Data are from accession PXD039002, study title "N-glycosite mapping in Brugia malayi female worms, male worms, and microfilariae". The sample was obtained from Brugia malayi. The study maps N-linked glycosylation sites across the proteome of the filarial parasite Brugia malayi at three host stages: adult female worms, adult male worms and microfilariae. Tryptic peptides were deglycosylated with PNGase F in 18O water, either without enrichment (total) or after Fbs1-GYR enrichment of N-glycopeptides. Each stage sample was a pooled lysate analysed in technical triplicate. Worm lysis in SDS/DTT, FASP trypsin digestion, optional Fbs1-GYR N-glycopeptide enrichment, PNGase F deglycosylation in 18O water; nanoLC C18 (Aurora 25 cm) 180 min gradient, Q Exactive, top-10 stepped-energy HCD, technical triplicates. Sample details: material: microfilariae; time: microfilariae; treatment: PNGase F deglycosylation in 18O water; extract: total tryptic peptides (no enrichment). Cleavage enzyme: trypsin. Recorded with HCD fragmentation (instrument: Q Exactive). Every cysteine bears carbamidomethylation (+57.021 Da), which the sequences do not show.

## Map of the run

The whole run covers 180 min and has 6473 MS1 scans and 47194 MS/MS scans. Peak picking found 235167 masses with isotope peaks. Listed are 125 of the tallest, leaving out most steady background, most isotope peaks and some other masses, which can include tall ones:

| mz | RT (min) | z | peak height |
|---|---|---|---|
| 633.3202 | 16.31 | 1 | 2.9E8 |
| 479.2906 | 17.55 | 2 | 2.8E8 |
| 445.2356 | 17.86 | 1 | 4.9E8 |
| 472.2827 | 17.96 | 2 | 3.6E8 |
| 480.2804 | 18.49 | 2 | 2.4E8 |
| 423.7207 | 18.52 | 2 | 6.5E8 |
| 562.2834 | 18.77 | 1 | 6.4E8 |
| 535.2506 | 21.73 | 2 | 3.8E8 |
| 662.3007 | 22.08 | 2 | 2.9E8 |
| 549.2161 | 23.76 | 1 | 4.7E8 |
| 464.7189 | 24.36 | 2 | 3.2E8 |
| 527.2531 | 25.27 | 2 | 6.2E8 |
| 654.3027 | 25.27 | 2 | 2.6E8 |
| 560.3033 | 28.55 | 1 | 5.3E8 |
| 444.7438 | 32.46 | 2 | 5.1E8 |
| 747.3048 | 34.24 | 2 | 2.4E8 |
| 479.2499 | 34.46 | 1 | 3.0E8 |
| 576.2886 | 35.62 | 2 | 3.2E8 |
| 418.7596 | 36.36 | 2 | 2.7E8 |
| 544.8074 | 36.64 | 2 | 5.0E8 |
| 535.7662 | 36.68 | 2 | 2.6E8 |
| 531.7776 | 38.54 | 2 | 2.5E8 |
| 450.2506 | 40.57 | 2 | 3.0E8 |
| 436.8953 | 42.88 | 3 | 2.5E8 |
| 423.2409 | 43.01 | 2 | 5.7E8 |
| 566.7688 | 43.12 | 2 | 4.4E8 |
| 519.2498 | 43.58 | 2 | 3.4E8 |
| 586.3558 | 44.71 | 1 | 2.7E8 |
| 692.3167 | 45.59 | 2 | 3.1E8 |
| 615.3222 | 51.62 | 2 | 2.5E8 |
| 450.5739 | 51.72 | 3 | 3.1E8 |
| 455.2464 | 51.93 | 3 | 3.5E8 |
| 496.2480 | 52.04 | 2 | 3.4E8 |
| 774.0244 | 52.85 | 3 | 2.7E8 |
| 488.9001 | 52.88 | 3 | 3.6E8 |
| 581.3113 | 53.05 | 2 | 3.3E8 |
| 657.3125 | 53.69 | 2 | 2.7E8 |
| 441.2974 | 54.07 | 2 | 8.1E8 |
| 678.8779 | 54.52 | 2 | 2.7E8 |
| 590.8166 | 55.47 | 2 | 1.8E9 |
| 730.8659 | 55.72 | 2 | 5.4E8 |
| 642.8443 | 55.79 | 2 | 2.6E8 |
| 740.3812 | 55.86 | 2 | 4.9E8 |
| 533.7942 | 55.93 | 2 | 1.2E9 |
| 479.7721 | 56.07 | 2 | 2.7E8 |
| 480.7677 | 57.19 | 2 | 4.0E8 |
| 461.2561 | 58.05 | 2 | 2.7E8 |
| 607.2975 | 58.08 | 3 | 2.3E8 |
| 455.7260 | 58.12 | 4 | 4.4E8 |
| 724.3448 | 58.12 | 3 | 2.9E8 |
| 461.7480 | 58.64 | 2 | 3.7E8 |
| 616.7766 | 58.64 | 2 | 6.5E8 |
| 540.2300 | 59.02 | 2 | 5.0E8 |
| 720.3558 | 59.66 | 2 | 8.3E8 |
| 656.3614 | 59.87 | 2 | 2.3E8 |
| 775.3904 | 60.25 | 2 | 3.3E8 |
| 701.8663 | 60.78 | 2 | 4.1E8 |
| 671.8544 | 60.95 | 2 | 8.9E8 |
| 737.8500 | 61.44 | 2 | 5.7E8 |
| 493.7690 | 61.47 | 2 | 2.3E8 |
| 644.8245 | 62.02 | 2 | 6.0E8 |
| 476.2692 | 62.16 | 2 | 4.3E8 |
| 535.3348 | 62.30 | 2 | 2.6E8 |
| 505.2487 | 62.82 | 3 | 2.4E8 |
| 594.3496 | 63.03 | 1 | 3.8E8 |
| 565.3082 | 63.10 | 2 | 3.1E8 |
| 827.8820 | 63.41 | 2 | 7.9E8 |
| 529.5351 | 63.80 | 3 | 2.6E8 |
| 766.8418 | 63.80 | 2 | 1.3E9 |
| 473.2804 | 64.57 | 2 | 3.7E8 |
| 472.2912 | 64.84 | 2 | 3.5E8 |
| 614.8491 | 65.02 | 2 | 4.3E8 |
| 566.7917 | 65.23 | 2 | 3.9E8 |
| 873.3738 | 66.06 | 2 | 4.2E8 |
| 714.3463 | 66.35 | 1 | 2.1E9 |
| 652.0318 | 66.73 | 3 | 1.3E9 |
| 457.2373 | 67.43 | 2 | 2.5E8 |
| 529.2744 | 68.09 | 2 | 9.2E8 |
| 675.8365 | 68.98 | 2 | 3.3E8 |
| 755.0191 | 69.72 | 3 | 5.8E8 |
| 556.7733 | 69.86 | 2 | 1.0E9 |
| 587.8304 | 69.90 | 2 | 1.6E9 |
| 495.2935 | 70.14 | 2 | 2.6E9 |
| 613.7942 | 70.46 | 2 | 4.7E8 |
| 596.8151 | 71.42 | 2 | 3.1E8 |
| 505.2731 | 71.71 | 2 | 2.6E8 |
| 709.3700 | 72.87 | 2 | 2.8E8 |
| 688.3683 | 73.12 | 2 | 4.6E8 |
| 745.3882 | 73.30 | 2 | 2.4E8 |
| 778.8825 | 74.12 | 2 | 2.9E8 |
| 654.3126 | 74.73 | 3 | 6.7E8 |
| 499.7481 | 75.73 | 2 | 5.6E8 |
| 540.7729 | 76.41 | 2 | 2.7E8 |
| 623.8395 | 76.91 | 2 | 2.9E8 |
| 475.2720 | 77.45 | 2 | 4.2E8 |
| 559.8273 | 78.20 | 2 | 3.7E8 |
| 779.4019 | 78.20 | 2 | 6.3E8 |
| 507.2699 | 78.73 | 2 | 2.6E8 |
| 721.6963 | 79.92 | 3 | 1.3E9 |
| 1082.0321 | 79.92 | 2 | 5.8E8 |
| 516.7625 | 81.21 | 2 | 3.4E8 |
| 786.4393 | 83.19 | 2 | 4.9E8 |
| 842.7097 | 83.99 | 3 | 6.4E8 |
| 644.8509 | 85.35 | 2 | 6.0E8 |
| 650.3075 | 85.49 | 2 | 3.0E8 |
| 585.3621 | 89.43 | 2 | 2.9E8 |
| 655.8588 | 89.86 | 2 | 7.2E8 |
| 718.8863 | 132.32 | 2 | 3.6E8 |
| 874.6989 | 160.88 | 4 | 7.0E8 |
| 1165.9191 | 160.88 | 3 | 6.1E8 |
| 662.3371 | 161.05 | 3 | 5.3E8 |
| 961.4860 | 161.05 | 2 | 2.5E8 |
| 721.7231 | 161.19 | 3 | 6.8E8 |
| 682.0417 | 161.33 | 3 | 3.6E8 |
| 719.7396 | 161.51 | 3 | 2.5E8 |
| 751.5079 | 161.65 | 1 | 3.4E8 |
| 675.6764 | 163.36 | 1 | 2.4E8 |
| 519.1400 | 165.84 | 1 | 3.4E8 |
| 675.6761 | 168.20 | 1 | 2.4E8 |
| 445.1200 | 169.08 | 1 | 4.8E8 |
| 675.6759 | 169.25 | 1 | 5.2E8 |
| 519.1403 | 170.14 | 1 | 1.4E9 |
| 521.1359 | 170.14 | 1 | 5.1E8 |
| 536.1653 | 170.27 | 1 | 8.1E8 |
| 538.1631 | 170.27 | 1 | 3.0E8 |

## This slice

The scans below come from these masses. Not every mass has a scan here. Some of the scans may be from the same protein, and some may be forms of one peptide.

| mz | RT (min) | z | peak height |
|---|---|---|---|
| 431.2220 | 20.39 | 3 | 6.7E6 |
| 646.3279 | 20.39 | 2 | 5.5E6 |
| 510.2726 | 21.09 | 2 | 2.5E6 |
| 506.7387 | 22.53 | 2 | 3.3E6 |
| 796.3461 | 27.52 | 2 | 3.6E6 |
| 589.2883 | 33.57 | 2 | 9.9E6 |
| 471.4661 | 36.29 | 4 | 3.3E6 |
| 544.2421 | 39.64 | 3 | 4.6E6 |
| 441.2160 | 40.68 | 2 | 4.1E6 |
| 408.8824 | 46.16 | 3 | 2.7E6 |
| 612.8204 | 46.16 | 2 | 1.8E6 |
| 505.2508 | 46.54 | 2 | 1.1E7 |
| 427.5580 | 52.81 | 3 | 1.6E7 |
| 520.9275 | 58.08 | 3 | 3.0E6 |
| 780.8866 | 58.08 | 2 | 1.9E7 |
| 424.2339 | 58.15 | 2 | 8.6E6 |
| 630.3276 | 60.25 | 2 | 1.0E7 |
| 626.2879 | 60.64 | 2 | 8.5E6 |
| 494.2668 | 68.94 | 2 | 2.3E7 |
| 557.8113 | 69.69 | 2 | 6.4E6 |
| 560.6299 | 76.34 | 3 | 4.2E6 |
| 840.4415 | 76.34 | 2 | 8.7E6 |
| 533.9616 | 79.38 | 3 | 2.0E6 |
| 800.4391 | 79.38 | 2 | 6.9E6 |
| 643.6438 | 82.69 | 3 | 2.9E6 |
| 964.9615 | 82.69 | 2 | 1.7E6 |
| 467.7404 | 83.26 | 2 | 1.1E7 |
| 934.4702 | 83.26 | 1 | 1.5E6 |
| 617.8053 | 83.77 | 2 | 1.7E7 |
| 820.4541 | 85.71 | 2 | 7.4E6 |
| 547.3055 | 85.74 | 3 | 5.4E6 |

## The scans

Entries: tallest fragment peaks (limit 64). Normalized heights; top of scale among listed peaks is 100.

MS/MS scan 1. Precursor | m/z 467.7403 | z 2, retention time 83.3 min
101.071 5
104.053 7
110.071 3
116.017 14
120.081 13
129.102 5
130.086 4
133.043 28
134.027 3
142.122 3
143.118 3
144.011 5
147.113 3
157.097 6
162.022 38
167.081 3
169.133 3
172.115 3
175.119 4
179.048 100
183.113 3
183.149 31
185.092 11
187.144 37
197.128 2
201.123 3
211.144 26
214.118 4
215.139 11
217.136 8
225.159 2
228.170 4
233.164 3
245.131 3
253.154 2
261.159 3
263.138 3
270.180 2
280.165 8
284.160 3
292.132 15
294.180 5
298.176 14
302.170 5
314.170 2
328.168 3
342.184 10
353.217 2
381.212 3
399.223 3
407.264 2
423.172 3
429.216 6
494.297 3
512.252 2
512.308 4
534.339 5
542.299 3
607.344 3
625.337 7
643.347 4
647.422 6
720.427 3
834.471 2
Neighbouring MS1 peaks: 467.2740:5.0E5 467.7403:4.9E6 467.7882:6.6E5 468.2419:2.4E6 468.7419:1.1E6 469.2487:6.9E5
Peptide: TLSPIMIC
Match confidence: 0.99
Fragment ions: 104.053 = M immonium | 133.043 = C(cam) immonium | 179.048 = y1 | 187.144 = a2 | 197.128 = b2-H2O | 215.139 = b2 | 280.165 = int. LSP-H2O | 284.160 = b3-H2O | 292.132 = y2 | 298.176 = int. LSP | 302.170 = b3 | 342.184 = int. PIM | 381.212 = b4-H2O | 399.223 = b4 | 423.172 = y3 | 429.216 = int. SPIM | 494.297 = b5-H2O | 512.308 = b5 | 625.337 = b6-H2O | 643.347 = b6

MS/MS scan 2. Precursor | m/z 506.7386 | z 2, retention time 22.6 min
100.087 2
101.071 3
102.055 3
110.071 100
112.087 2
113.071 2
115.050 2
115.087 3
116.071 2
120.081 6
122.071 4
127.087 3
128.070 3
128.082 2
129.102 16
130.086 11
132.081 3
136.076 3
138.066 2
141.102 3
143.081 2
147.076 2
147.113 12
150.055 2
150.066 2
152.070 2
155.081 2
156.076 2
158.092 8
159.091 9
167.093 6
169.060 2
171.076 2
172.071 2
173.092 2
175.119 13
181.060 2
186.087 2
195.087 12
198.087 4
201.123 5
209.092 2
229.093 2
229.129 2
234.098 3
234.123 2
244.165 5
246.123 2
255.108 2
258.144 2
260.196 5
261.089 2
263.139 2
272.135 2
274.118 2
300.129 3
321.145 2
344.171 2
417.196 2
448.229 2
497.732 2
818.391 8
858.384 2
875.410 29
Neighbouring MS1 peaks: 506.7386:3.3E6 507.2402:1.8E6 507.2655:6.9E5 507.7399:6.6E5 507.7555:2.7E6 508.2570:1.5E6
Peptide: HGGNAQSWR
Match confidence: 0.99
Fragment ions: 101.071 = Q immonium | 110.071 = H immonium | 112.087 = R-NH3 immonium | 115.050 = int. GG | 158.092 = y1-NH3 | 159.091 = W immonium | 167.093 = a2 | 172.071 = int. GN | 175.119 = y1 | 186.087 = int. NA | 195.087 = b2 | 229.093 = int. GGN | 234.098 = b3-H2O | 246.123 = int. SW-CO | 274.118 = int. SW | 300.129 = int. GGNA | 344.171 = y2-NH3 | 448.229 = y3 | 497.732 = precursor-H2O++ | 818.391 = y7 | 858.384 = y8-NH3 | 875.410 = y8

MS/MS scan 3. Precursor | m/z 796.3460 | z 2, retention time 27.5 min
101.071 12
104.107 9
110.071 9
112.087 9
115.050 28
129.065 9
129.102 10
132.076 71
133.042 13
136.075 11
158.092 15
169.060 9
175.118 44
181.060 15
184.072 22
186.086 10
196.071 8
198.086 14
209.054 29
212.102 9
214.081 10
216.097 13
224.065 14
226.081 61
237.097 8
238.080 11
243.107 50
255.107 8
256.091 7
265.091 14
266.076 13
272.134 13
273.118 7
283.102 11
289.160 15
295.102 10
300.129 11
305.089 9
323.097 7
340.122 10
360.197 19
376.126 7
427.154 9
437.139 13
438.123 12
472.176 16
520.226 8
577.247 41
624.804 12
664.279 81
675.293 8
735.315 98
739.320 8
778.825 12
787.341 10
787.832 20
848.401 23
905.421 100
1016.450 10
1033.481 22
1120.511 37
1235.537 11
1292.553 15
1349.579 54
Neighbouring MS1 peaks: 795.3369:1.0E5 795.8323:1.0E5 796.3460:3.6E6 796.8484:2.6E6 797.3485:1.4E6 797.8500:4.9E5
Peptide: NQGGDSQGLASGCANR
Match confidence: 0.99
Fragment ions: 101.071 = Q immonium | 112.087 = R-NH3 immonium | 115.050 = int. GG | 133.042 = C(cam) immonium | 158.092 = y1-NH3 | 175.118 = y1 | 186.086 = int. QG | 198.086 = int. SQ-H2O | 216.097 = int. SQ | 226.081 = b2-NH3 | 243.107 = b2 | 255.107 = int. SQG-H2O | 272.134 = a3 | 273.118 = int. SQG | 283.102 = b3-NH3 | 289.160 = y2 | 300.129 = b3 | 305.089 = int. SGC | 340.122 = b4-NH3 | 360.197 = y3 | 376.126 = int. ASGC | 472.176 = b5 | 520.226 = y4 | 577.247 = y5 | 664.279 = y6 | 675.293 = y14++ | 735.315 = y7 | 739.320 = y15++ | 787.341 = precursor-H2O++ | 787.832 = precursor-NH3++ | 848.401 = y8 | 905.421 = y9 | 1016.450 = y10-NH3 | 1033.481 = y10 | 1120.511 = y11 | 1235.537 = y12 | 1292.553 = y13 | 1349.579 = y14

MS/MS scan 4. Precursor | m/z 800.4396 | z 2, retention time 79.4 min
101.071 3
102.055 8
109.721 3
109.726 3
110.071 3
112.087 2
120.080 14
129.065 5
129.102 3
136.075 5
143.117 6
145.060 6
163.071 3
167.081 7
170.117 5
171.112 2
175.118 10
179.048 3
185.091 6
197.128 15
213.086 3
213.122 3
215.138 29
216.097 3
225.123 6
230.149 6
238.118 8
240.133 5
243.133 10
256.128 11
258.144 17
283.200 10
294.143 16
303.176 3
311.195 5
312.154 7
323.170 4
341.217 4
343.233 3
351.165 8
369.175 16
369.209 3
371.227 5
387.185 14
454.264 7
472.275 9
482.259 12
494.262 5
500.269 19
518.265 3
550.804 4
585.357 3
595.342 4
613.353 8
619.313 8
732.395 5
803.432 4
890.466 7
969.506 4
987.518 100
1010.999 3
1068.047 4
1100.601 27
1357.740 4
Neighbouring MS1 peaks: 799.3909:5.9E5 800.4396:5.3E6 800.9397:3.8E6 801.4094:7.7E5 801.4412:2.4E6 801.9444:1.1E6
Peptide: EISGILPSALTNTQR
Match confidence: 0.99
Fragment ions: 101.071 = Q immonium | 102.055 = a1 | 112.087 = R-NH3 immonium | 143.117 = int. GI-CO | 145.060 = int. SG | 167.081 = int. PS-H2O | 171.112 = int. GI | 175.118 = y1 | 185.091 = int. PS | 215.138 = a2 | 216.097 = int. TN | 225.123 = b2-H2O | 238.118 = int. PSA-H2O | 240.133 = int. ISG-H2O | 243.133 = b2 | 256.128 = int. PSA | 258.144 = int. ISG | 303.176 = y2 | 312.154 = b3-H2O | 369.175 = b4-H2O | 369.209 = int. LPSA | 371.227 = int. ISGI | 387.185 = b4 | 472.275 = a5 | 482.259 = b5-H2O | 494.262 = y9++ | 500.269 = b5 | 518.265 = y4 | 550.804 = y10++ | 585.357 = a6 | 595.342 = b6-H2O | 613.353 = b6 | 619.313 = y5 | 732.395 = y6 | 803.432 = y7 | 890.466 = y8 | 969.506 = y9-H2O | 987.518 = y9 | 1100.601 = y10 | 1357.740 = y13

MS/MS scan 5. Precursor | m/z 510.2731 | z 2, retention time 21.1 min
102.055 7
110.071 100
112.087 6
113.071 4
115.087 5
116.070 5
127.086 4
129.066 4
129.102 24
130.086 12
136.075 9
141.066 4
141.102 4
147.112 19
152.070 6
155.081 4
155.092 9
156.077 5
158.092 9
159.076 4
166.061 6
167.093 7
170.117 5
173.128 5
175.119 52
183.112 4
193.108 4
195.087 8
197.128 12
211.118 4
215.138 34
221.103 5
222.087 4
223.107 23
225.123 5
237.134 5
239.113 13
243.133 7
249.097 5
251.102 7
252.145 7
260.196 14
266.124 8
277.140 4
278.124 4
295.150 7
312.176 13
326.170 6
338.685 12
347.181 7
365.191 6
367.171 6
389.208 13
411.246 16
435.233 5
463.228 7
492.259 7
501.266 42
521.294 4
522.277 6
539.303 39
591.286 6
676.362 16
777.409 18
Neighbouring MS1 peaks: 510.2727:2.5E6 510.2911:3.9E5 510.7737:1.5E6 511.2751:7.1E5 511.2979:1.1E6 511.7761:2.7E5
Peptide: ELTHQVHR
Match confidence: 0.99
Fragment ions: 102.055 = a1 | 110.071 = H immonium | 112.087 = R-NH3 immonium | 158.092 = y1-NH3 | 175.119 = y1 | 211.118 = int. TH-CO | 215.138 = a2 | 221.103 = int. TH-H2O | 225.123 = b2-H2O | 237.134 = int. VH | 239.113 = int. TH | 243.133 = b2 | 266.124 = int. HQ | 295.150 = y2-NH3 | 312.176 = y2 | 326.170 = b3-H2O | 338.685 = y5++ | 365.191 = int. HQV | 367.171 = int. THQ | 389.208 = y6++ | 411.246 = y3 | 463.228 = b4-H2O | 501.266 = precursor-H2O++ | 521.294 = y4-H2O | 522.277 = y4-NH3 | 539.303 = y4 | 591.286 = b5-H2O | 676.362 = y5 | 777.409 = y6

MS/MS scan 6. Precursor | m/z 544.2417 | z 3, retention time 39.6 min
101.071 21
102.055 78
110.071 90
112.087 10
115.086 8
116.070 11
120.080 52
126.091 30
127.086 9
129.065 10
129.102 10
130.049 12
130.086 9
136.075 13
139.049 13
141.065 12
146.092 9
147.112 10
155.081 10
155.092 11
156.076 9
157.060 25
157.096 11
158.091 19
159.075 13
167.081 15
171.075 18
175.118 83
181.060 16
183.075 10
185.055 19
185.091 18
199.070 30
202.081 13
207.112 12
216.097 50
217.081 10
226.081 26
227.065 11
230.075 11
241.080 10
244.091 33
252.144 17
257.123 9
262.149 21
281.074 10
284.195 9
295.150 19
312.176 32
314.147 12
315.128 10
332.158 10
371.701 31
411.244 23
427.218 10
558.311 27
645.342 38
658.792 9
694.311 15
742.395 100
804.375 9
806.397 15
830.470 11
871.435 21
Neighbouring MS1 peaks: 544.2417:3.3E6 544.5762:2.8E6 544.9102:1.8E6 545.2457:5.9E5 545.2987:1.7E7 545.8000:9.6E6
Peptide: NEADNSEEPSFVHR
Match confidence: 0.99
Fragment ions: 102.055 = E immonium | 110.071 = H immonium | 112.087 = R-NH3 immonium | 120.080 = F immonium | 157.096 = int. PS-CO | 158.091 = y1-NH3 | 167.081 = int. PS-H2O | 175.118 = y1 | 185.091 = int. PS | 199.070 = int. SE-H2O | 202.081 = int. NS | 216.097 = a2 | 217.081 = int. SE | 226.081 = b2-H2O | 227.065 = b2-NH3 | 230.075 = int. DN | 244.091 = b2 | 295.150 = y2-NH3 | 312.176 = y2 | 314.147 = int. PSF-H2O | 315.128 = b3 | 332.158 = int. PSF | 371.701 = y6++ | 411.244 = y3 | 427.218 = y7-H2O++ | 558.311 = y4 | 645.342 = y5 | 658.792 = y11++ | 694.311 = y12++ | 742.395 = y6 | 871.435 = y7

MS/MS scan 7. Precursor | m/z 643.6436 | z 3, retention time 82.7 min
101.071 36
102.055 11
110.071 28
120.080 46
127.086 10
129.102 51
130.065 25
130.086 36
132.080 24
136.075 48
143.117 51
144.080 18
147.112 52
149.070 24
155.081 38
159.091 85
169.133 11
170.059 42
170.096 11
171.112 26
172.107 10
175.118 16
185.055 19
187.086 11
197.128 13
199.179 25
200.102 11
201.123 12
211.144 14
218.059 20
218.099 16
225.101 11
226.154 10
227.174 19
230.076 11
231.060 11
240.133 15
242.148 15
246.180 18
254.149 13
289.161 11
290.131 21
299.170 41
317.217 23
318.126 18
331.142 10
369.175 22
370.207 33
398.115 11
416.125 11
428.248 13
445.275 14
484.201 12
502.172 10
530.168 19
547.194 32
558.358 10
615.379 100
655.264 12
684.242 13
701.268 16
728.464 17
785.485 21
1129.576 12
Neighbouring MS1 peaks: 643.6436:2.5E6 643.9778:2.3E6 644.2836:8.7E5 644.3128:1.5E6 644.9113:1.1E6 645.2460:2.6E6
Peptide: WMDNPGVDDNGLGLQAVK
Match confidence: 0.99
Fragment ions: 101.071 = Q immonium | 129.102 = y1-H2O | 130.086 = y1-NH3 | 147.112 = y1 | 159.091 = W immonium | 246.180 = y2 | 254.149 = int. PGV | 290.131 = a2 | 299.170 = int. GLQ | 317.217 = y3 | 318.126 = b2 | 369.175 = int. PGVD | 370.207 = int. GLQA | 428.248 = y4-NH3 | 445.275 = y4 | 484.201 = int. PGVDD | 530.168 = b4-NH3 | 547.194 = b4 | 558.358 = y5 | 615.379 = y6 | 684.242 = b6-NH3 | 701.268 = b6 | 728.464 = y7 | 785.485 = y8 | 1129.576 = y11

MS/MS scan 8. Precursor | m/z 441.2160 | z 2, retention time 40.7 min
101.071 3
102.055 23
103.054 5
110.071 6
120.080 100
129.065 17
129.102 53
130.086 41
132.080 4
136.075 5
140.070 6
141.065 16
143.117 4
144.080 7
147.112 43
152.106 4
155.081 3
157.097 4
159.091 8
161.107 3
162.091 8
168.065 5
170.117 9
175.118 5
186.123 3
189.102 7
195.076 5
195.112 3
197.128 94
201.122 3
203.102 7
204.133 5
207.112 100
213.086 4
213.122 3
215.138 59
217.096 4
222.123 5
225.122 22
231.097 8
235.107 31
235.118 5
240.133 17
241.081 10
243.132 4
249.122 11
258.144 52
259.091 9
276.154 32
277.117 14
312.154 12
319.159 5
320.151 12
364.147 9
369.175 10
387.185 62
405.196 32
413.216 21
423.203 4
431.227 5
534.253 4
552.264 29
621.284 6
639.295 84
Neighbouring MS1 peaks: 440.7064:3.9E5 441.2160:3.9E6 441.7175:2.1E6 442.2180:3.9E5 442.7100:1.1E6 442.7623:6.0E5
Peptide: ELSFEEK
Match confidence: 0.90
Fragment ions: 102.055 = a1 | 120.080 = F immonium | 129.102 = y1-H2O | 130.086 = y1-NH3 | 147.112 = y1 | 201.122 = int. LS | 207.112 = int. SF-CO | 215.138 = a2 | 217.096 = int. SF-H2O | 225.122 = b2-H2O | 231.097 = int. EE-CO | 235.107 = int. SF | 241.081 = int. EE-H2O | 243.132 = b2 | 249.122 = int. FE-CO | 258.144 = y2-H2O | 259.091 = int. EE | 276.154 = y2 | 277.117 = int. FE | 312.154 = b3-H2O | 320.151 = y5++ | 364.147 = int. SFE | 387.185 = y3-H2O | 405.196 = y3 | 534.253 = y4-H2O | 552.264 = y4 | 621.284 = y5-H2O | 639.295 = y5

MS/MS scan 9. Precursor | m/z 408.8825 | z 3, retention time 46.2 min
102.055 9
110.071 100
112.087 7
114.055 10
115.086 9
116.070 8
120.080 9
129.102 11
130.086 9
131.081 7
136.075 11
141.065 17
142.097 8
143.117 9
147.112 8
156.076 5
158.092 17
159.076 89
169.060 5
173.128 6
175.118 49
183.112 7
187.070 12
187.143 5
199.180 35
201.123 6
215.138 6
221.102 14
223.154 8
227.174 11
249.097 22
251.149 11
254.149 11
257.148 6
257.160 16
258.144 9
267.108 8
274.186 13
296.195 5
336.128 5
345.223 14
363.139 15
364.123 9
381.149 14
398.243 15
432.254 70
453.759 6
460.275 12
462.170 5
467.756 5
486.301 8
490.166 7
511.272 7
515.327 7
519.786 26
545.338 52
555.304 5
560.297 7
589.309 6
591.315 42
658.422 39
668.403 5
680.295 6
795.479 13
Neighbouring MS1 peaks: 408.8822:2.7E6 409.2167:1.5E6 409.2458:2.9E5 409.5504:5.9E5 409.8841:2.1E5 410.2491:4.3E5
Peptide: DANEHLLSAVR
Match confidence: 0.99
Fragment ions: 102.055 = E immonium | 110.071 = H immonium | 112.087 = R-NH3 immonium | 158.092 = y1-NH3 | 159.076 = a2 | 169.060 = b2-H2O | 173.128 = int. LS-CO | 175.118 = y1 | 183.112 = int. LS-H2O | 187.070 = b2 | 199.180 = int. LL-CO | 201.123 = int. LS | 223.154 = int. HL-CO | 227.174 = int. LL | 249.097 = int. EH-H2O | 251.149 = int. HL | 257.160 = y2-NH3 | 258.144 = int. SAV | 267.108 = int. EH | 274.186 = y2 | 345.223 = y3 | 363.139 = int. NEH-H2O | 381.149 = int. NEH | 398.243 = y7++ | 432.254 = y4 | 453.759 = y8-H2O++ | 511.272 = y9-NH3++ | 519.786 = y9++ | 545.338 = y5 | 555.304 = y10++ | 658.422 = y6 | 680.295 = b6 | 795.479 = y7

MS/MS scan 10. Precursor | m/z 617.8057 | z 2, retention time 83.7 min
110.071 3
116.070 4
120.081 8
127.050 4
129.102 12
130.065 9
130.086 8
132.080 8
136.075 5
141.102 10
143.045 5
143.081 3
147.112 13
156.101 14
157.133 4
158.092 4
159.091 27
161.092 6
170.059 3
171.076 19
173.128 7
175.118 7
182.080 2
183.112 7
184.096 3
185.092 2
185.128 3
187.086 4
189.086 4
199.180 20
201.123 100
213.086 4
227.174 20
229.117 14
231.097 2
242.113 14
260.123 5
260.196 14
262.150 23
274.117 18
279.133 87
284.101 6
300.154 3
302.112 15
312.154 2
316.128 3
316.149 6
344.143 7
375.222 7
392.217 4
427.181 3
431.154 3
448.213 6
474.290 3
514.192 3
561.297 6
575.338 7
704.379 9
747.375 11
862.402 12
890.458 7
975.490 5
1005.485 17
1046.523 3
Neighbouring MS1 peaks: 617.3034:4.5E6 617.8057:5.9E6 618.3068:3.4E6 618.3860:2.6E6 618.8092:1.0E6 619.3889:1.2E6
Peptide: TSALDWLADSR
Match confidence: 0.99
Fragment ions: 158.092 = y1-NH3 | 159.091 = W immonium | 161.092 = a2 | 171.076 = b2-H2O | 175.118 = y1 | 189.086 = b2 | 242.113 = b3-H2O | 260.123 = b3 | 262.150 = y2 | 300.154 = int. ALD | 448.213 = y4 | 561.297 = y5 | 747.375 = y6 | 862.402 = y7 | 975.490 = y8 | 1046.523 = y9

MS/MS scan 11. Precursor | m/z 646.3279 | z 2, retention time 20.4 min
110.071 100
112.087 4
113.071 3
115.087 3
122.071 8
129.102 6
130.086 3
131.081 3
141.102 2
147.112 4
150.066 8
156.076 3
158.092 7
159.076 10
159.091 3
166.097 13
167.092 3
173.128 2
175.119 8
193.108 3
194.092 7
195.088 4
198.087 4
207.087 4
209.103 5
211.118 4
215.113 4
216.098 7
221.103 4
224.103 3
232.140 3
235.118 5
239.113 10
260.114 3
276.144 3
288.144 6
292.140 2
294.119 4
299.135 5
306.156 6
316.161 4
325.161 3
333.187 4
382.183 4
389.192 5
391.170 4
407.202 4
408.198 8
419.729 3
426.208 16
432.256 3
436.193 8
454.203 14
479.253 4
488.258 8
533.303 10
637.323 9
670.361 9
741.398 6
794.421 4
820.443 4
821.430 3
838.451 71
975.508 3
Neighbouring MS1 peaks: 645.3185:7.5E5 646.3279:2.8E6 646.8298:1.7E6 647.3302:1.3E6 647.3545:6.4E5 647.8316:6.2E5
Peptide: TGGTHPAHTVTGR
Match confidence: 0.99
Fragment ions: 110.071 = H immonium | 112.087 = R-NH3 immonium | 131.081 = a2 | 158.092 = y1-NH3 | 159.076 = b2 | 175.119 = y1 | 198.087 = b3-H2O | 209.103 = int. AH | 211.118 = int. TH-CO | 215.113 = y2-NH3 | 216.098 = b3 | 221.103 = int. TH-H2O | 232.140 = y2 | 235.118 = int. HP | 239.113 = int. TH | 299.135 = b4-H2O | 306.156 = int. HPA | 316.161 = y3-NH3 | 333.187 = y3 | 407.202 = int. THPA | 419.729 = y8++ | 426.208 = a5 | 432.256 = y4 | 436.193 = b5-H2O | 454.203 = b5 | 479.253 = y9-H2O++ | 488.258 = y9++ | 533.303 = y5 | 637.323 = precursor-H2O++ | 670.361 = y6 | 741.398 = y7 | 820.443 = y8-H2O | 821.430 = y8-NH3 | 838.451 = y8 | 975.508 = y9

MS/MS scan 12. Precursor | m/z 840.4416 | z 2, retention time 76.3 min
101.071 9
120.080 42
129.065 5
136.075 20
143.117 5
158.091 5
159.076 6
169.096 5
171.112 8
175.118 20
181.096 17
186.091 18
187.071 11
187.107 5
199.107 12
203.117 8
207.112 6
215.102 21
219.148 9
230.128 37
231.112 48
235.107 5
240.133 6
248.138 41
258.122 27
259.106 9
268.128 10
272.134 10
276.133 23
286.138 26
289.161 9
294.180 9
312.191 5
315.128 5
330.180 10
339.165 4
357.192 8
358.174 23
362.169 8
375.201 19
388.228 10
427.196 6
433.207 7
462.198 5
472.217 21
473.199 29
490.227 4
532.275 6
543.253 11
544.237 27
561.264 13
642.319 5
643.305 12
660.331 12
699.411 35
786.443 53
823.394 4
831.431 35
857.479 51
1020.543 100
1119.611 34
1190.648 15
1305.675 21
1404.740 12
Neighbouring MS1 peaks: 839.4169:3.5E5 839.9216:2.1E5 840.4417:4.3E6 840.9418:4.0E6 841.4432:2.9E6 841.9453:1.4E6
Peptide: QFVDAVYASPTIVNR
Match confidence: 0.99
Fragment ions: 101.071 = a1 | 120.080 = F immonium | 136.075 = Y immonium | 143.117 = int. AV-CO | 158.091 = y1-NH3 | 159.076 = int. AS | 171.112 = int. AV | 175.118 = y1 | 181.096 = int. PT-H2O | 187.071 = int. DA | 187.107 = int. VD-CO | 199.107 = int. PT | 207.112 = int. YA-CO | 215.102 = int. VD | 235.107 = int. YA | 248.138 = a2 | 258.122 = b2-H2O | 259.106 = b2-NH3 | 272.134 = y2-NH3 | 276.133 = b2 | 286.138 = int. VDA | 289.161 = y2 | 294.180 = int. PTI-H2O | 312.191 = int. PTI | 357.192 = b3-H2O | 358.174 = b3-NH3 | 362.169 = int. FVD | 375.201 = b3 | 388.228 = y3 | 433.207 = int. FVDA | 472.217 = b4-H2O | 473.199 = b4-NH3 | 490.227 = b4 | 543.253 = b5-H2O | 544.237 = b5-NH3 | 561.264 = b5 | 642.319 = b6-H2O | 643.305 = b6-NH3 | 660.331 = b6 | 699.411 = y6 | 786.443 = y7 | 823.394 = b7 | 831.431 = precursor-H2O++ | 857.479 = y8 | 1020.543 = y9 | 1119.611 = y10 | 1190.648 = y11 | 1305.675 = y12 | 1404.740 = y13

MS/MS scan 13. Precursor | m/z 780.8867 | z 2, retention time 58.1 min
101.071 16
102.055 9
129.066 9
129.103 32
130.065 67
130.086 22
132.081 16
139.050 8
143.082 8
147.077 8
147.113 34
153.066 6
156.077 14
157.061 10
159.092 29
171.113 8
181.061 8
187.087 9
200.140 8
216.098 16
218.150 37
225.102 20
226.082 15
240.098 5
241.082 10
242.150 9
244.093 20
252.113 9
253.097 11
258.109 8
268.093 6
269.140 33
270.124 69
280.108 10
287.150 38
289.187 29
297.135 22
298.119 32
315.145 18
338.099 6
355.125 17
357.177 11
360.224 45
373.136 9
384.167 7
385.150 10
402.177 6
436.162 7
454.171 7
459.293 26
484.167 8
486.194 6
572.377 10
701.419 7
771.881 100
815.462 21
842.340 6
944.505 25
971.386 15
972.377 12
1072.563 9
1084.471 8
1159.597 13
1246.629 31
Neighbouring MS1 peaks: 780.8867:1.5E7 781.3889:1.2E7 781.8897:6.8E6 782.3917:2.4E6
Peptide: QWSSQENEIVAAAK
Match confidence: 0.99
Fragment ions: 101.071 = a1 | 102.055 = E immonium | 129.103 = y1-H2O | 130.086 = y1-NH3 | 143.082 = int. AA | 147.113 = y1 | 159.092 = W immonium | 171.113 = int. VA | 200.140 = y2-H2O | 216.098 = int. SQ | 218.150 = y2 | 226.082 = int. EN-H2O | 240.098 = int. QE-H2O | 242.150 = int. VAA | 244.093 = int. EN | 258.109 = int. QE | 287.150 = a2 | 289.187 = y3 | 297.135 = b2-H2O | 298.119 = b2-NH3 | 315.145 = b2 | 355.125 = int. ENE-H2O | 357.177 = int. NEI | 360.224 = y4 | 373.136 = int. ENE | 384.167 = b3-H2O | 385.150 = b3-NH3 | 402.177 = b3 | 459.293 = y5 | 572.377 = y6 | 701.419 = y7 | 771.881 = precursor-H2O++ | 815.462 = y8 | 842.340 = b7-H2O | 944.505 = y9 | 971.386 = b8-H2O | 972.377 = b8-NH3 | 1072.563 = y10 | 1084.471 = b9-H2O | 1159.597 = y11 | 1246.629 = y12

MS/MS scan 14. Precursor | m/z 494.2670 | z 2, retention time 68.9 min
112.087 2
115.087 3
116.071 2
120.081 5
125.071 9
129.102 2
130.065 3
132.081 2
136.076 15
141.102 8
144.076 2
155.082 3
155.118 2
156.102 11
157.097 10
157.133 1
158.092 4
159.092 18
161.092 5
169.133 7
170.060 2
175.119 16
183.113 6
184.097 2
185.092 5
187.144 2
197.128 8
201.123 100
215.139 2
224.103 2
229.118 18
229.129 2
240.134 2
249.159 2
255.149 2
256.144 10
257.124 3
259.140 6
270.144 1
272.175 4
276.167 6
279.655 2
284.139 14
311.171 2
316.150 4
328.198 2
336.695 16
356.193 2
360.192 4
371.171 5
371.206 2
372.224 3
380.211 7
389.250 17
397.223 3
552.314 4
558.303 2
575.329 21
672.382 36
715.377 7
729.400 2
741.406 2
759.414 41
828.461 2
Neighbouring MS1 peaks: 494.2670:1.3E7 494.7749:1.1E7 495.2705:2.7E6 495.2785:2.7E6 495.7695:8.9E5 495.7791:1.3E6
Peptide: DISPWLTR
Match confidence: 0.99
Fragment ions: 112.087 = R-NH3 immonium | 157.097 = int. SP-CO | 158.092 = y1-NH3 | 159.092 = W immonium | 175.119 = y1 | 185.092 = int. SP | 187.144 = int. LT-CO | 197.128 = int. LT-H2O | 201.123 = a2 | 215.139 = int. LT | 229.118 = b2 | 256.144 = int. PW-CO | 259.140 = y2-NH3 | 276.167 = y2 | 279.655 = y4-NH3++ | 284.139 = int. PW | 316.150 = b3 | 336.695 = y5++ | 371.171 = int. SPW | 371.206 = y6-H2O++ | 372.224 = y3-NH3 | 380.211 = y6++ | 389.250 = y3 | 397.223 = int. PWL | 558.303 = y4-NH3 | 575.329 = y4 | 672.382 = y5 | 741.406 = y6-H2O | 759.414 = y6

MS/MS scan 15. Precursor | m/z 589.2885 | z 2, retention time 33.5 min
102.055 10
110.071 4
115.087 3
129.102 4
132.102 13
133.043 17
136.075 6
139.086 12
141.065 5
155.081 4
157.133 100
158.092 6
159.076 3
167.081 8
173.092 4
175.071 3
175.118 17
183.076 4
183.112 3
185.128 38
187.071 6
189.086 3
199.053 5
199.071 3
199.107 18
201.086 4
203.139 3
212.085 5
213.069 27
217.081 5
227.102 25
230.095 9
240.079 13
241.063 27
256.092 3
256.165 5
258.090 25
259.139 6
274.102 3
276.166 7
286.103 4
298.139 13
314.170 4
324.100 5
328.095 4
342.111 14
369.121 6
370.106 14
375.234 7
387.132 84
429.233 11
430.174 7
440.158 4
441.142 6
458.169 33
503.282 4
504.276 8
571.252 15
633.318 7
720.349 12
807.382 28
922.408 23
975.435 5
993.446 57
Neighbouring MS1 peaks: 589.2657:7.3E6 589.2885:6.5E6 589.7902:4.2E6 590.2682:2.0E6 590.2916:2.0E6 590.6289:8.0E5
Peptide: AIADSSEEVTR
Match confidence: 0.99
Fragment ions: 102.055 = E immonium | 157.133 = a2 | 158.092 = y1-NH3 | 175.118 = y1 | 185.128 = b2 | 256.092 = int. ADS-H2O | 256.165 = b3 | 259.139 = y2-NH3 | 274.102 = int. ADS | 276.166 = y2 | 375.234 = y3 | 504.276 = y4 | 633.318 = y5 | 720.349 = y6 | 807.382 = y7 | 922.408 = y8 | 975.435 = y9-H2O | 993.446 = y9

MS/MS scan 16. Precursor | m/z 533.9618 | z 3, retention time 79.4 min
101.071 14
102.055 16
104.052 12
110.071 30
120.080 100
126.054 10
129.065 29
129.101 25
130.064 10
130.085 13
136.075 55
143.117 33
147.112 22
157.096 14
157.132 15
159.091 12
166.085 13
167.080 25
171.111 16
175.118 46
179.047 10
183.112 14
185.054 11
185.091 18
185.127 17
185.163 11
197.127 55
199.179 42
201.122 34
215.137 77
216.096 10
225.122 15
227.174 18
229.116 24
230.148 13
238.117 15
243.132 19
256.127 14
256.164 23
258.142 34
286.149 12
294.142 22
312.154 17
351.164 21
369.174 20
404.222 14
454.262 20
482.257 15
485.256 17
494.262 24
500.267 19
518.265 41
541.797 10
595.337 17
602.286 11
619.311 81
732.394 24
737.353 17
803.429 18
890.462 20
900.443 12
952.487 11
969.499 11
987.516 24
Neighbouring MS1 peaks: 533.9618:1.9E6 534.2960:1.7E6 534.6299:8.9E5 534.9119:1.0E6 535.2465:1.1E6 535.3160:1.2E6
The same neutral mass as scan 4, at another charge and at about the same time. Recurring here: scan 4's y1, y4, y5, y6, y7, y8, y9 and y9++.
Peptide: EISGILPSALTNTQR
Match confidence: 0.99
Fragment ions: 101.071 = Q immonium | 102.055 = a1 | 175.118 = y1 | 215.137 = a2 | 225.122 = b2-H2O | 238.117 = int. PSA-H2O | 243.132 = b2 | 256.127 = int. PSA | 258.142 = int. ISG | 286.149 = y2-NH3 | 312.154 = b3-H2O | 369.174 = b4-H2O | 404.222 = y3 | 482.257 = b5-H2O | 485.256 = y9-H2O++ | 494.262 = y9++ | 500.267 = b5 | 518.265 = y4 | 541.797 = y10-H2O++ | 595.337 = b6-H2O | 602.286 = y5-NH3 | 619.311 = y5 | 732.394 = y6 | 803.429 = y7 | 890.462 = y8 | 969.499 = y9-H2O | 987.516 = y9

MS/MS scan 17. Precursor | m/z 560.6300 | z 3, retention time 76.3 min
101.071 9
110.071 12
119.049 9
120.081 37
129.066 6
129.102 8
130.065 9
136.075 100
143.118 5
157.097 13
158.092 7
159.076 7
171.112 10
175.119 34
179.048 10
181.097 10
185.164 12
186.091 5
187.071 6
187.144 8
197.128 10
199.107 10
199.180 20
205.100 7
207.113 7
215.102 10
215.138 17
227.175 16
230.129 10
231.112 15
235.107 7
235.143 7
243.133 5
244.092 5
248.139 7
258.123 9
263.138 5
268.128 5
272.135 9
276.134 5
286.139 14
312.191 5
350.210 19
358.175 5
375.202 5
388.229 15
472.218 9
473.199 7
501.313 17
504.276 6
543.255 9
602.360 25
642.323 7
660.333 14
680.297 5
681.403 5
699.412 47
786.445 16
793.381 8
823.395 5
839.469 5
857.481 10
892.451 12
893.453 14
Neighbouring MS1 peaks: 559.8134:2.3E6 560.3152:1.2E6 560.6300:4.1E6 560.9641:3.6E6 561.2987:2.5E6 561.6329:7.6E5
Same neutral mass as scan 12, in a different charge state and at about the same time. Recurring here: that scan's b3, b6, b7, y1, y3, y6, y7 and y8.
Peptide: QFVDAVYASPTIVNR
Match confidence: 0.99
Fragment ions: 101.071 = a1 | 120.081 = F immonium | 136.075 = Y immonium | 143.118 = int. AV-CO | 158.092 = y1-NH3 | 159.076 = int. AS | 171.112 = int. AV | 175.119 = y1 | 181.097 = int. PT-H2O | 187.071 = int. DA | 187.144 = int. TI-CO | 197.128 = int. TI-H2O | 199.107 = int. PT | 207.113 = int. YA-CO | 215.102 = int. VD | 215.138 = int. TI | 235.107 = int. YA | 235.143 = int. VY-CO | 248.139 = a2 | 258.123 = b2-H2O | 263.138 = int. VY | 272.135 = y2-NH3 | 276.134 = b2 | 286.139 = int. VDA | 312.191 = int. PTI | 350.210 = y6++ | 358.175 = b3-NH3 | 375.202 = b3 | 388.229 = y3 | 472.218 = b4-H2O | 473.199 = b4-NH3 | 501.313 = y4 | 543.255 = b5-H2O | 602.360 = y5 | 642.323 = b6-H2O | 660.333 = b6 | 681.403 = y6-H2O | 699.412 = y6 | 786.445 = y7 | 823.395 = b7 | 839.469 = y8-H2O | 857.481 = y8

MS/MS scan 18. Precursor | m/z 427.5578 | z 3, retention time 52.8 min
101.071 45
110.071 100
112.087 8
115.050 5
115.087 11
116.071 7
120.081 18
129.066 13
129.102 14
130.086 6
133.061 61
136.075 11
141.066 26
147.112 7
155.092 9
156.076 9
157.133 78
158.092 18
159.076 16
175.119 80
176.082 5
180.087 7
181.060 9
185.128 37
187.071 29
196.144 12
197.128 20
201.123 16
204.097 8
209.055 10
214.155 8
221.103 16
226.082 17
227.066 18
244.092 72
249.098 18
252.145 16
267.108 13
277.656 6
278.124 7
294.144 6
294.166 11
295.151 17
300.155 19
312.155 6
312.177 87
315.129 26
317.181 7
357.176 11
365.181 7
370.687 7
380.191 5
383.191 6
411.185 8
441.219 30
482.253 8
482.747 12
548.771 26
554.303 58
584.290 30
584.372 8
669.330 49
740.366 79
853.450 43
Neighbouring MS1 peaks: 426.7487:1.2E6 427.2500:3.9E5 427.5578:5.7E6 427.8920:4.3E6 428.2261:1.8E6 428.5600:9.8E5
Peptide: LADQLADLEHR
Match confidence: 0.99
Fragment ions: 101.071 = Q immonium | 110.071 = H immonium | 112.087 = R-NH3 immonium | 157.133 = a2 | 158.092 = y1-NH3 | 159.076 = int. AD-CO | 175.119 = y1 | 185.128 = b2 | 187.071 = int. AD | 244.092 = int. DQ | 249.098 = int. EH-H2O | 267.108 = int. EH | 277.656 = y4++ | 294.166 = y2-H2O | 295.151 = y2-NH3 | 300.155 = b3 | 312.177 = y2 | 315.129 = int. ADQ | 357.176 = int. DQL | 370.687 = y6++ | 380.191 = int. LEH | 411.185 = b4-NH3 | 441.219 = y3 | 482.253 = y8-H2O++ | 482.747 = y8-NH3++ | 548.771 = y9++ | 554.303 = y4 | 584.290 = y10++ | 669.330 = y5 | 740.366 = y6 | 853.450 = y7

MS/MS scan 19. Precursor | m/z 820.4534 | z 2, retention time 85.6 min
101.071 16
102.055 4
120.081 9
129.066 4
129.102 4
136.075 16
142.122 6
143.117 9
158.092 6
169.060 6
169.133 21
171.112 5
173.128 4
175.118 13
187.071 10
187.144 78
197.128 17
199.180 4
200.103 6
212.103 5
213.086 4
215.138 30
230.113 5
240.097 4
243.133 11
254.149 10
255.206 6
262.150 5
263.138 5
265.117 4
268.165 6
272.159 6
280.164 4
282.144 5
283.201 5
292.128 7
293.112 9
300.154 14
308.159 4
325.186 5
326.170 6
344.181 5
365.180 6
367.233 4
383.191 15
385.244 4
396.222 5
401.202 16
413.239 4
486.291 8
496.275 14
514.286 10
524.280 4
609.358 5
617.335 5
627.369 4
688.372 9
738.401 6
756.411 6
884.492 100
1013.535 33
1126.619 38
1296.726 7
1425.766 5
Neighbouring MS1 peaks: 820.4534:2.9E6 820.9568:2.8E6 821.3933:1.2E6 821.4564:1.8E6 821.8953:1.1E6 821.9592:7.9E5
Peptide: TIEGILEPVAQQVSR
Match confidence: 0.99
Fragment ions: 101.071 = Q immonium | 102.055 = E immonium | 143.117 = int. GI-CO | 158.092 = y1-NH3 | 169.060 = int. EG-H2O | 171.112 = int. GI | 175.118 = y1 | 187.071 = int. EG | 187.144 = a2 | 197.128 = b2-H2O | 200.103 = int. AQ | 215.138 = b2 | 243.133 = int. IE | 262.150 = y2 | 268.165 = int. PVA | 282.144 = int. IEG-H2O | 300.154 = int. IEG | 326.170 = b3-H2O | 344.181 = b3 | 383.191 = b4-H2O | 396.222 = int. PVAQ | 401.202 = b4 | 413.239 = int. IEGI | 486.291 = a5 | 496.275 = b5-H2O | 514.286 = b5 | 524.280 = int. PVAQQ | 609.358 = b6-H2O | 617.335 = y5 | 627.369 = b6 | 688.372 = y6 | 738.401 = b7-H2O | 756.411 = b7 | 884.492 = y8 | 1013.535 = y9 | 1126.619 = y10 | 1296.726 = y12 | 1425.766 = y13

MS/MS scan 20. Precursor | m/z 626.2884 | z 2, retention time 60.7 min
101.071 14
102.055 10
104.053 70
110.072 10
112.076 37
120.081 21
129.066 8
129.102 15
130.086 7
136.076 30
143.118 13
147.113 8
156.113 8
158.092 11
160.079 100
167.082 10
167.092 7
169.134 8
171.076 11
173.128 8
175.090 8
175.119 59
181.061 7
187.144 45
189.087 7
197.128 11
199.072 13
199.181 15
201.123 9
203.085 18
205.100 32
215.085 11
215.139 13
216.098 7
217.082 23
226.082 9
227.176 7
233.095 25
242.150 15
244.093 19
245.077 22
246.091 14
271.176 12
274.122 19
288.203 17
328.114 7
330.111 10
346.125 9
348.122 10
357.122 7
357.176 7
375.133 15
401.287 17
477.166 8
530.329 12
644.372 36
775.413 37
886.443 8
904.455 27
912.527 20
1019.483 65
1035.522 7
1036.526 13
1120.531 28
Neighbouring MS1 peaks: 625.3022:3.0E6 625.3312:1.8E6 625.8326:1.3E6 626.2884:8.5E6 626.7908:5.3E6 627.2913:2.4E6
Peptide: MTDEMNEIIR
Match confidence: 0.99
Fragment ions: 102.055 = E immonium | 104.053 = M immonium | 158.092 = y1-NH3 | 175.119 = y1 | 189.087 = int. TD-CO | 199.072 = int. TD-H2O | 199.181 = int. II-CO | 205.100 = a2 | 215.085 = b2-H2O | 216.098 = int. NE-CO | 217.082 = int. TD | 226.082 = int. NE-H2O | 227.176 = int. II | 233.095 = b2 | 244.093 = int. NE | 245.077 = int. DE | 246.091 = int. MN | 271.176 = y2-NH3 | 288.203 = y2 | 328.114 = int. TDE-H2O | 330.111 = b3-H2O | 346.125 = int. TDE | 348.122 = b3 | 357.122 = int. EMN-H2O | 357.176 = int. NEI | 375.133 = int. EMN | 401.287 = y3 | 477.166 = b4 | 530.329 = y4 | 644.372 = y5 | 775.413 = y6 | 886.443 = y7-H2O | 904.455 = y7 | 1019.483 = y8 | 1120.531 = y9

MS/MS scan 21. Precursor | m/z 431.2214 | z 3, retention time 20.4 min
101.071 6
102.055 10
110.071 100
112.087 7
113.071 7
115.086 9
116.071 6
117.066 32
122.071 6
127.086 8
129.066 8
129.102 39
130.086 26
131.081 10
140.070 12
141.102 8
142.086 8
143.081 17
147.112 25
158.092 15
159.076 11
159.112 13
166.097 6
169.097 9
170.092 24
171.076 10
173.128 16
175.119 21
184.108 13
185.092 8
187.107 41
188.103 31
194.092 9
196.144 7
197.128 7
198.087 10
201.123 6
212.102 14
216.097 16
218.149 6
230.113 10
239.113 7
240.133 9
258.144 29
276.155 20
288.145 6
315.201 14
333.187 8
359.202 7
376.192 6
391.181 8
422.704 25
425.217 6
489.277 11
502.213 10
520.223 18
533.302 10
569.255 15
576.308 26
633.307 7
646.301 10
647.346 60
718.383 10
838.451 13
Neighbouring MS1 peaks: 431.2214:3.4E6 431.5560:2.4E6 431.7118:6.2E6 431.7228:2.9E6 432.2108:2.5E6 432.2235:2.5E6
The same neutral mass as scan 11, in a different charge state and at about the same time. The peaks in common include that scan's b2, b3, y1, y3, y5 and y8.
Peptide: TGGTHPAHTVTGR
Match confidence: 0.99
Fragment ions: 110.071 = H immonium | 112.087 = R-NH3 immonium | 131.081 = a2 | 158.092 = y1-NH3 | 159.076 = b2 | 175.119 = y1 | 188.103 = a3 | 198.087 = b3-H2O | 216.097 = b3 | 240.133 = int. VTG-H2O | 258.144 = int. VTG | 333.187 = y3 | 425.217 = precursor-H2O+++ | 533.302 = y5 | 838.451 = y8

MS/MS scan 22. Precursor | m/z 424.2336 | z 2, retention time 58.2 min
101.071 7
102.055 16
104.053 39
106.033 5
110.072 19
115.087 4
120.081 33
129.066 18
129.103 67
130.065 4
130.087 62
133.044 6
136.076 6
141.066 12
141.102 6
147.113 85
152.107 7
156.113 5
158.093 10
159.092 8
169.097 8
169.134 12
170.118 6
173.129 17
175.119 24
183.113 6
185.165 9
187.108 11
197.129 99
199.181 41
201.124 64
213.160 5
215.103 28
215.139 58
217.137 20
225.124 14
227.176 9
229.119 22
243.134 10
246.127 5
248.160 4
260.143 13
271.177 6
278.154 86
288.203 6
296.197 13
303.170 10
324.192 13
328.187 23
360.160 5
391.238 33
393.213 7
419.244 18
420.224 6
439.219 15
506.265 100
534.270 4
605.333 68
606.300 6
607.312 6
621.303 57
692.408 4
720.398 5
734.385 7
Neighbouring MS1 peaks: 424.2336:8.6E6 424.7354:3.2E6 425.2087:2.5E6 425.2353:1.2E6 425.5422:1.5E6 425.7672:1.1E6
Peptide: ELVDIMK
Match confidence: 0.99
Fragment ions: 102.055 = a1 | 104.053 = M immonium | 129.103 = y1-H2O | 130.087 = y1-NH3 | 147.113 = y1 | 185.165 = int. LV-CO | 187.108 = int. VD-CO | 201.124 = int. DI-CO | 213.160 = int. LV | 215.103 = int. VD | 215.139 = a2 | 225.124 = b2-H2O | 229.119 = int. DI | 243.134 = b2 | 260.143 = y2-H2O | 278.154 = y2 | 303.170 = y5++ | 324.192 = b3-H2O | 328.187 = int. LVD | 360.160 = int. DIM | 391.238 = y3 | 439.219 = b4-H2O | 506.265 = y4 | 605.333 = y5

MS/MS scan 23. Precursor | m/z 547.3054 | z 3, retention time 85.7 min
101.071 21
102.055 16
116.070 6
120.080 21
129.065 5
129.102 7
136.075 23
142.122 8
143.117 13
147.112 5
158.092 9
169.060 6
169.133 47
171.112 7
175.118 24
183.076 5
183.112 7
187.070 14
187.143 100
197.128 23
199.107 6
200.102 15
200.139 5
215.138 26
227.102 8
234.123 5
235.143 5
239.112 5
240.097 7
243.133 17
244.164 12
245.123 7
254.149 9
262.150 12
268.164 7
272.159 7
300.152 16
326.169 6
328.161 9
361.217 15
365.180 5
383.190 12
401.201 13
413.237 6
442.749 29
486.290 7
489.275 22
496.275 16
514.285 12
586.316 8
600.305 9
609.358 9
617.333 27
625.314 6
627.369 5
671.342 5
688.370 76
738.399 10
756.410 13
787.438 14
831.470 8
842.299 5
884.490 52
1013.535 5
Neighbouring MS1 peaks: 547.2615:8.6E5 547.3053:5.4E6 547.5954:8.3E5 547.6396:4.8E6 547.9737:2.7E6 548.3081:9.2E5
Same neutral mass as scan 19, in a different charge state and at about the same time. Recurring here: scan 19's b6, b7, y1, y2, y5, y6, y8 and y9.
Peptide: TIEGILEPVAQQVSR
Match confidence: 0.99
Fragment ions: 101.071 = Q immonium | 102.055 = E immonium | 143.117 = int. GI-CO | 158.092 = y1-NH3 | 169.060 = int. EG-H2O | 171.112 = int. GI | 175.118 = y1 | 187.070 = int. EG | 187.143 = a2 | 197.128 = b2-H2O | 199.107 = int. EP-CO | 200.102 = int. AQ | 215.138 = b2 | 227.102 = int. EP | 243.133 = int. IE | 245.123 = y2-NH3 | 262.150 = y2 | 268.164 = int. PVA | 300.152 = int. IEG | 326.169 = b3-H2O | 328.161 = int. AQQ | 361.217 = y3 | 383.190 = b4-H2O | 401.201 = b4 | 413.237 = int. IEGI | 442.749 = y8++ | 486.290 = a5 | 489.275 = y4 | 496.275 = b5-H2O | 514.285 = b5 | 600.305 = y5-NH3 | 609.358 = b6-H2O | 617.333 = y5 | 627.369 = b6 | 671.342 = y6-NH3 | 688.370 = y6 | 738.399 = b7-H2O | 756.410 = b7 | 787.438 = y7 | 884.490 = y8 | 1013.535 = y9

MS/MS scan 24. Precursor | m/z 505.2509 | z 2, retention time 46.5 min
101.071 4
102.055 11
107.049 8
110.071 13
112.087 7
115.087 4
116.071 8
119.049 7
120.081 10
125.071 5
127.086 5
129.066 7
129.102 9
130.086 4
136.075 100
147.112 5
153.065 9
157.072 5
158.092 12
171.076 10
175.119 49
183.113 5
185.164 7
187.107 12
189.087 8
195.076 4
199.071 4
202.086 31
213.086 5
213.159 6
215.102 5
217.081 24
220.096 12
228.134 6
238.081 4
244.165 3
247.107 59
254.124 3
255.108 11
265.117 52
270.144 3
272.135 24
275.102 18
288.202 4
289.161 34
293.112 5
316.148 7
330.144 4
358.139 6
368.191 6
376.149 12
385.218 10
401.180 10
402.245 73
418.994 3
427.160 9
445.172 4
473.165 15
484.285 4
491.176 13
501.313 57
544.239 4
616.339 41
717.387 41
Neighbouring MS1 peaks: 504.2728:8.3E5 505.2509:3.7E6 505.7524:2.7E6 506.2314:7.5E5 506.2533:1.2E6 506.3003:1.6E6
Peptide: EYTDVLNR
Match confidence: 0.99
Fragment ions: 102.055 = a1 | 112.087 = R-NH3 immonium | 136.075 = Y immonium | 158.092 = y1-NH3 | 175.119 = y1 | 185.164 = int. VL-CO | 187.107 = int. DV-CO | 189.087 = int. TD-CO | 199.071 = int. TD-H2O | 213.159 = int. VL | 215.102 = int. DV | 217.081 = int. TD | 228.134 = int. LN | 265.117 = a2 | 272.135 = y2-NH3 | 275.102 = b2-H2O | 289.161 = y2 | 293.112 = b2 | 316.148 = int. TDV | 376.149 = b3-H2O | 385.218 = y3-NH3 | 402.245 = y3 | 484.285 = y4-NH3 | 491.176 = b4-H2O | 501.313 = y4 | 616.339 = y5 | 717.387 = y6

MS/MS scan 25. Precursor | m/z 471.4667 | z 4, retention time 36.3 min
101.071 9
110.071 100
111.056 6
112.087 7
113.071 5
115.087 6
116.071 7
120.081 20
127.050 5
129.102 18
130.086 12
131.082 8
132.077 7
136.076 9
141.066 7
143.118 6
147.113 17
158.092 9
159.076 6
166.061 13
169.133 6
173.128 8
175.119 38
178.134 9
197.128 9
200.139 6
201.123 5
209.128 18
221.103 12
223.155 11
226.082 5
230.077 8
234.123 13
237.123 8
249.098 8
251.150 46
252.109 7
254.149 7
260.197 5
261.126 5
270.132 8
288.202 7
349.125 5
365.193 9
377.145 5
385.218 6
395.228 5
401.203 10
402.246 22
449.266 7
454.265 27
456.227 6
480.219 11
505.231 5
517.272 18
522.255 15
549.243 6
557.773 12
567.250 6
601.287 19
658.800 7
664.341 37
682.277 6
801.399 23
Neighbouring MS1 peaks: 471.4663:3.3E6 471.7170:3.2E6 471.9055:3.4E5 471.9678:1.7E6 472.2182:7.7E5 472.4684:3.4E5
Peptide: LHNDSDSANQHFDNLR
Match confidence: 0.99
Fragment ions: 101.071 = Q immonium | 110.071 = H immonium | 112.087 = R-NH3 immonium | 120.081 = F immonium | 131.082 = int. SA-CO | 141.066 = int. SA-H2O | 158.092 = y1-NH3 | 159.076 = int. SA | 175.119 = y1 | 223.155 = a2 | 230.077 = int. ND | 251.150 = b2 | 252.109 = int. HN | 288.202 = y2 | 365.193 = b3 | 377.145 = int. FDN | 385.218 = y3-NH3 | 401.203 = y6++ | 402.246 = y3 | 456.227 = y7-H2O++ | 480.219 = b4 | 517.272 = y4 | 522.255 = y8++ | 549.243 = b5-H2O | 557.773 = y9++ | 567.250 = b5 | 601.287 = y10++ | 658.800 = y11++ | 664.341 = y5 | 682.277 = b6 | 801.399 = y6

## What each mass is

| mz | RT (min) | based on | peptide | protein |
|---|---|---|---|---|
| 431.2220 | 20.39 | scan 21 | TGGTHPAHTVTGR | Vinculin (Q17162) |
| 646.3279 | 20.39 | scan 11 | TGGTHPAHTVTGR | Vinculin (Q17162) |
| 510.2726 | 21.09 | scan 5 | ELTHQVHR | Vinculin (Q17162) |
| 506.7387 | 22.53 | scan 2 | HGGNAQSWR | Vinculin (Q17162) |
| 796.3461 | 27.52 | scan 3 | NQGGDSQGLASGCANR | Vinculin (Q17162) |
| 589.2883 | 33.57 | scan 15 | AIADSSEEVTR | Vinculin (Q17162) |
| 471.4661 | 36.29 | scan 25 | LHNDSDSANQHFDNLR | a variant or close relative of Vinculin (Q17162) |
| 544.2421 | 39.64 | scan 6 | NEADNSEEPSFVHR | Vinculin (Q17162) |
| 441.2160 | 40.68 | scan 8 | ELSFEEK | Vinculin (Q17162) |
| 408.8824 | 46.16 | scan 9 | DANEHLLSAVR | Vinculin (Q17162) |
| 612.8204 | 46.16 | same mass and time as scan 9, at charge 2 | DANEHLLSAVR | Vinculin (Q17162) |
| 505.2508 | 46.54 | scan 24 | EYTDVLNR | a variant or close relative of Vinculin (Q17162) |
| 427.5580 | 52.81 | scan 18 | LADQLADLEHR | a variant or close relative of Vinculin (Q17162) |
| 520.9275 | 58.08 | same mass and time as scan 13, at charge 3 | QWSSQENEIVAAAK | a variant or close relative of Vinculin (Q17162) |
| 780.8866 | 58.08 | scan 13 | QWSSQENEIVAAAK | a variant or close relative of Vinculin (Q17162) |
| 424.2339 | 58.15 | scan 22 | ELVDIMK | Vinculin (Q17162) |
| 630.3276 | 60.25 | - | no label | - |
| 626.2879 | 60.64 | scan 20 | MTDEMNEIIR | Vinculin (Q17162) |
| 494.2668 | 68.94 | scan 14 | DISPWLTR | Vinculin (Q17162) |
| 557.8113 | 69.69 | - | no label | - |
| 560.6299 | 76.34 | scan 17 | QFVDAVYASPTIVNR | Vinculin (Q17162) |
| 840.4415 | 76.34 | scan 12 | QFVDAVYASPTIVNR | Vinculin (Q17162) |
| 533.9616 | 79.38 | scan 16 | EISGILPSALTNTQR | Vinculin (Q17162) |
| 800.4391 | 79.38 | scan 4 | EISGILPSALTNTQR | Vinculin (Q17162) |
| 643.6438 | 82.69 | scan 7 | WMDNPGVDDNGLGLQAVK | Vinculin (Q17162) |
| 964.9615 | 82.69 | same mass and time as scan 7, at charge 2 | WMDNPGVDDNGLGLQAVK | Vinculin (Q17162) |
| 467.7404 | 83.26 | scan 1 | TLSPIMIC | Vinculin (Q17162) |
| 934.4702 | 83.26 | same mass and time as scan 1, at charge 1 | TLSPIMIC | Vinculin (Q17162) |
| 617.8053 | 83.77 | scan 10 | TSALDWLADSR | Vinculin (Q17162) |
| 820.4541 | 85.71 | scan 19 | TIEGILEPVAQQVSR | Vinculin (Q17162) |
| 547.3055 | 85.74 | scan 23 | TIEGILEPVAQQVSR | Vinculin (Q17162) |

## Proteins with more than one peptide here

- Scans 1, 2, 3, 4, 5, 6, 7, 8, 9, 10, 11, 12, 13, 14, 15, 16, 17, 18, 19, 20, 21, 22, 23, 24 and 25: 21 peptides of Vinculin (Q17162) or of its close relatives.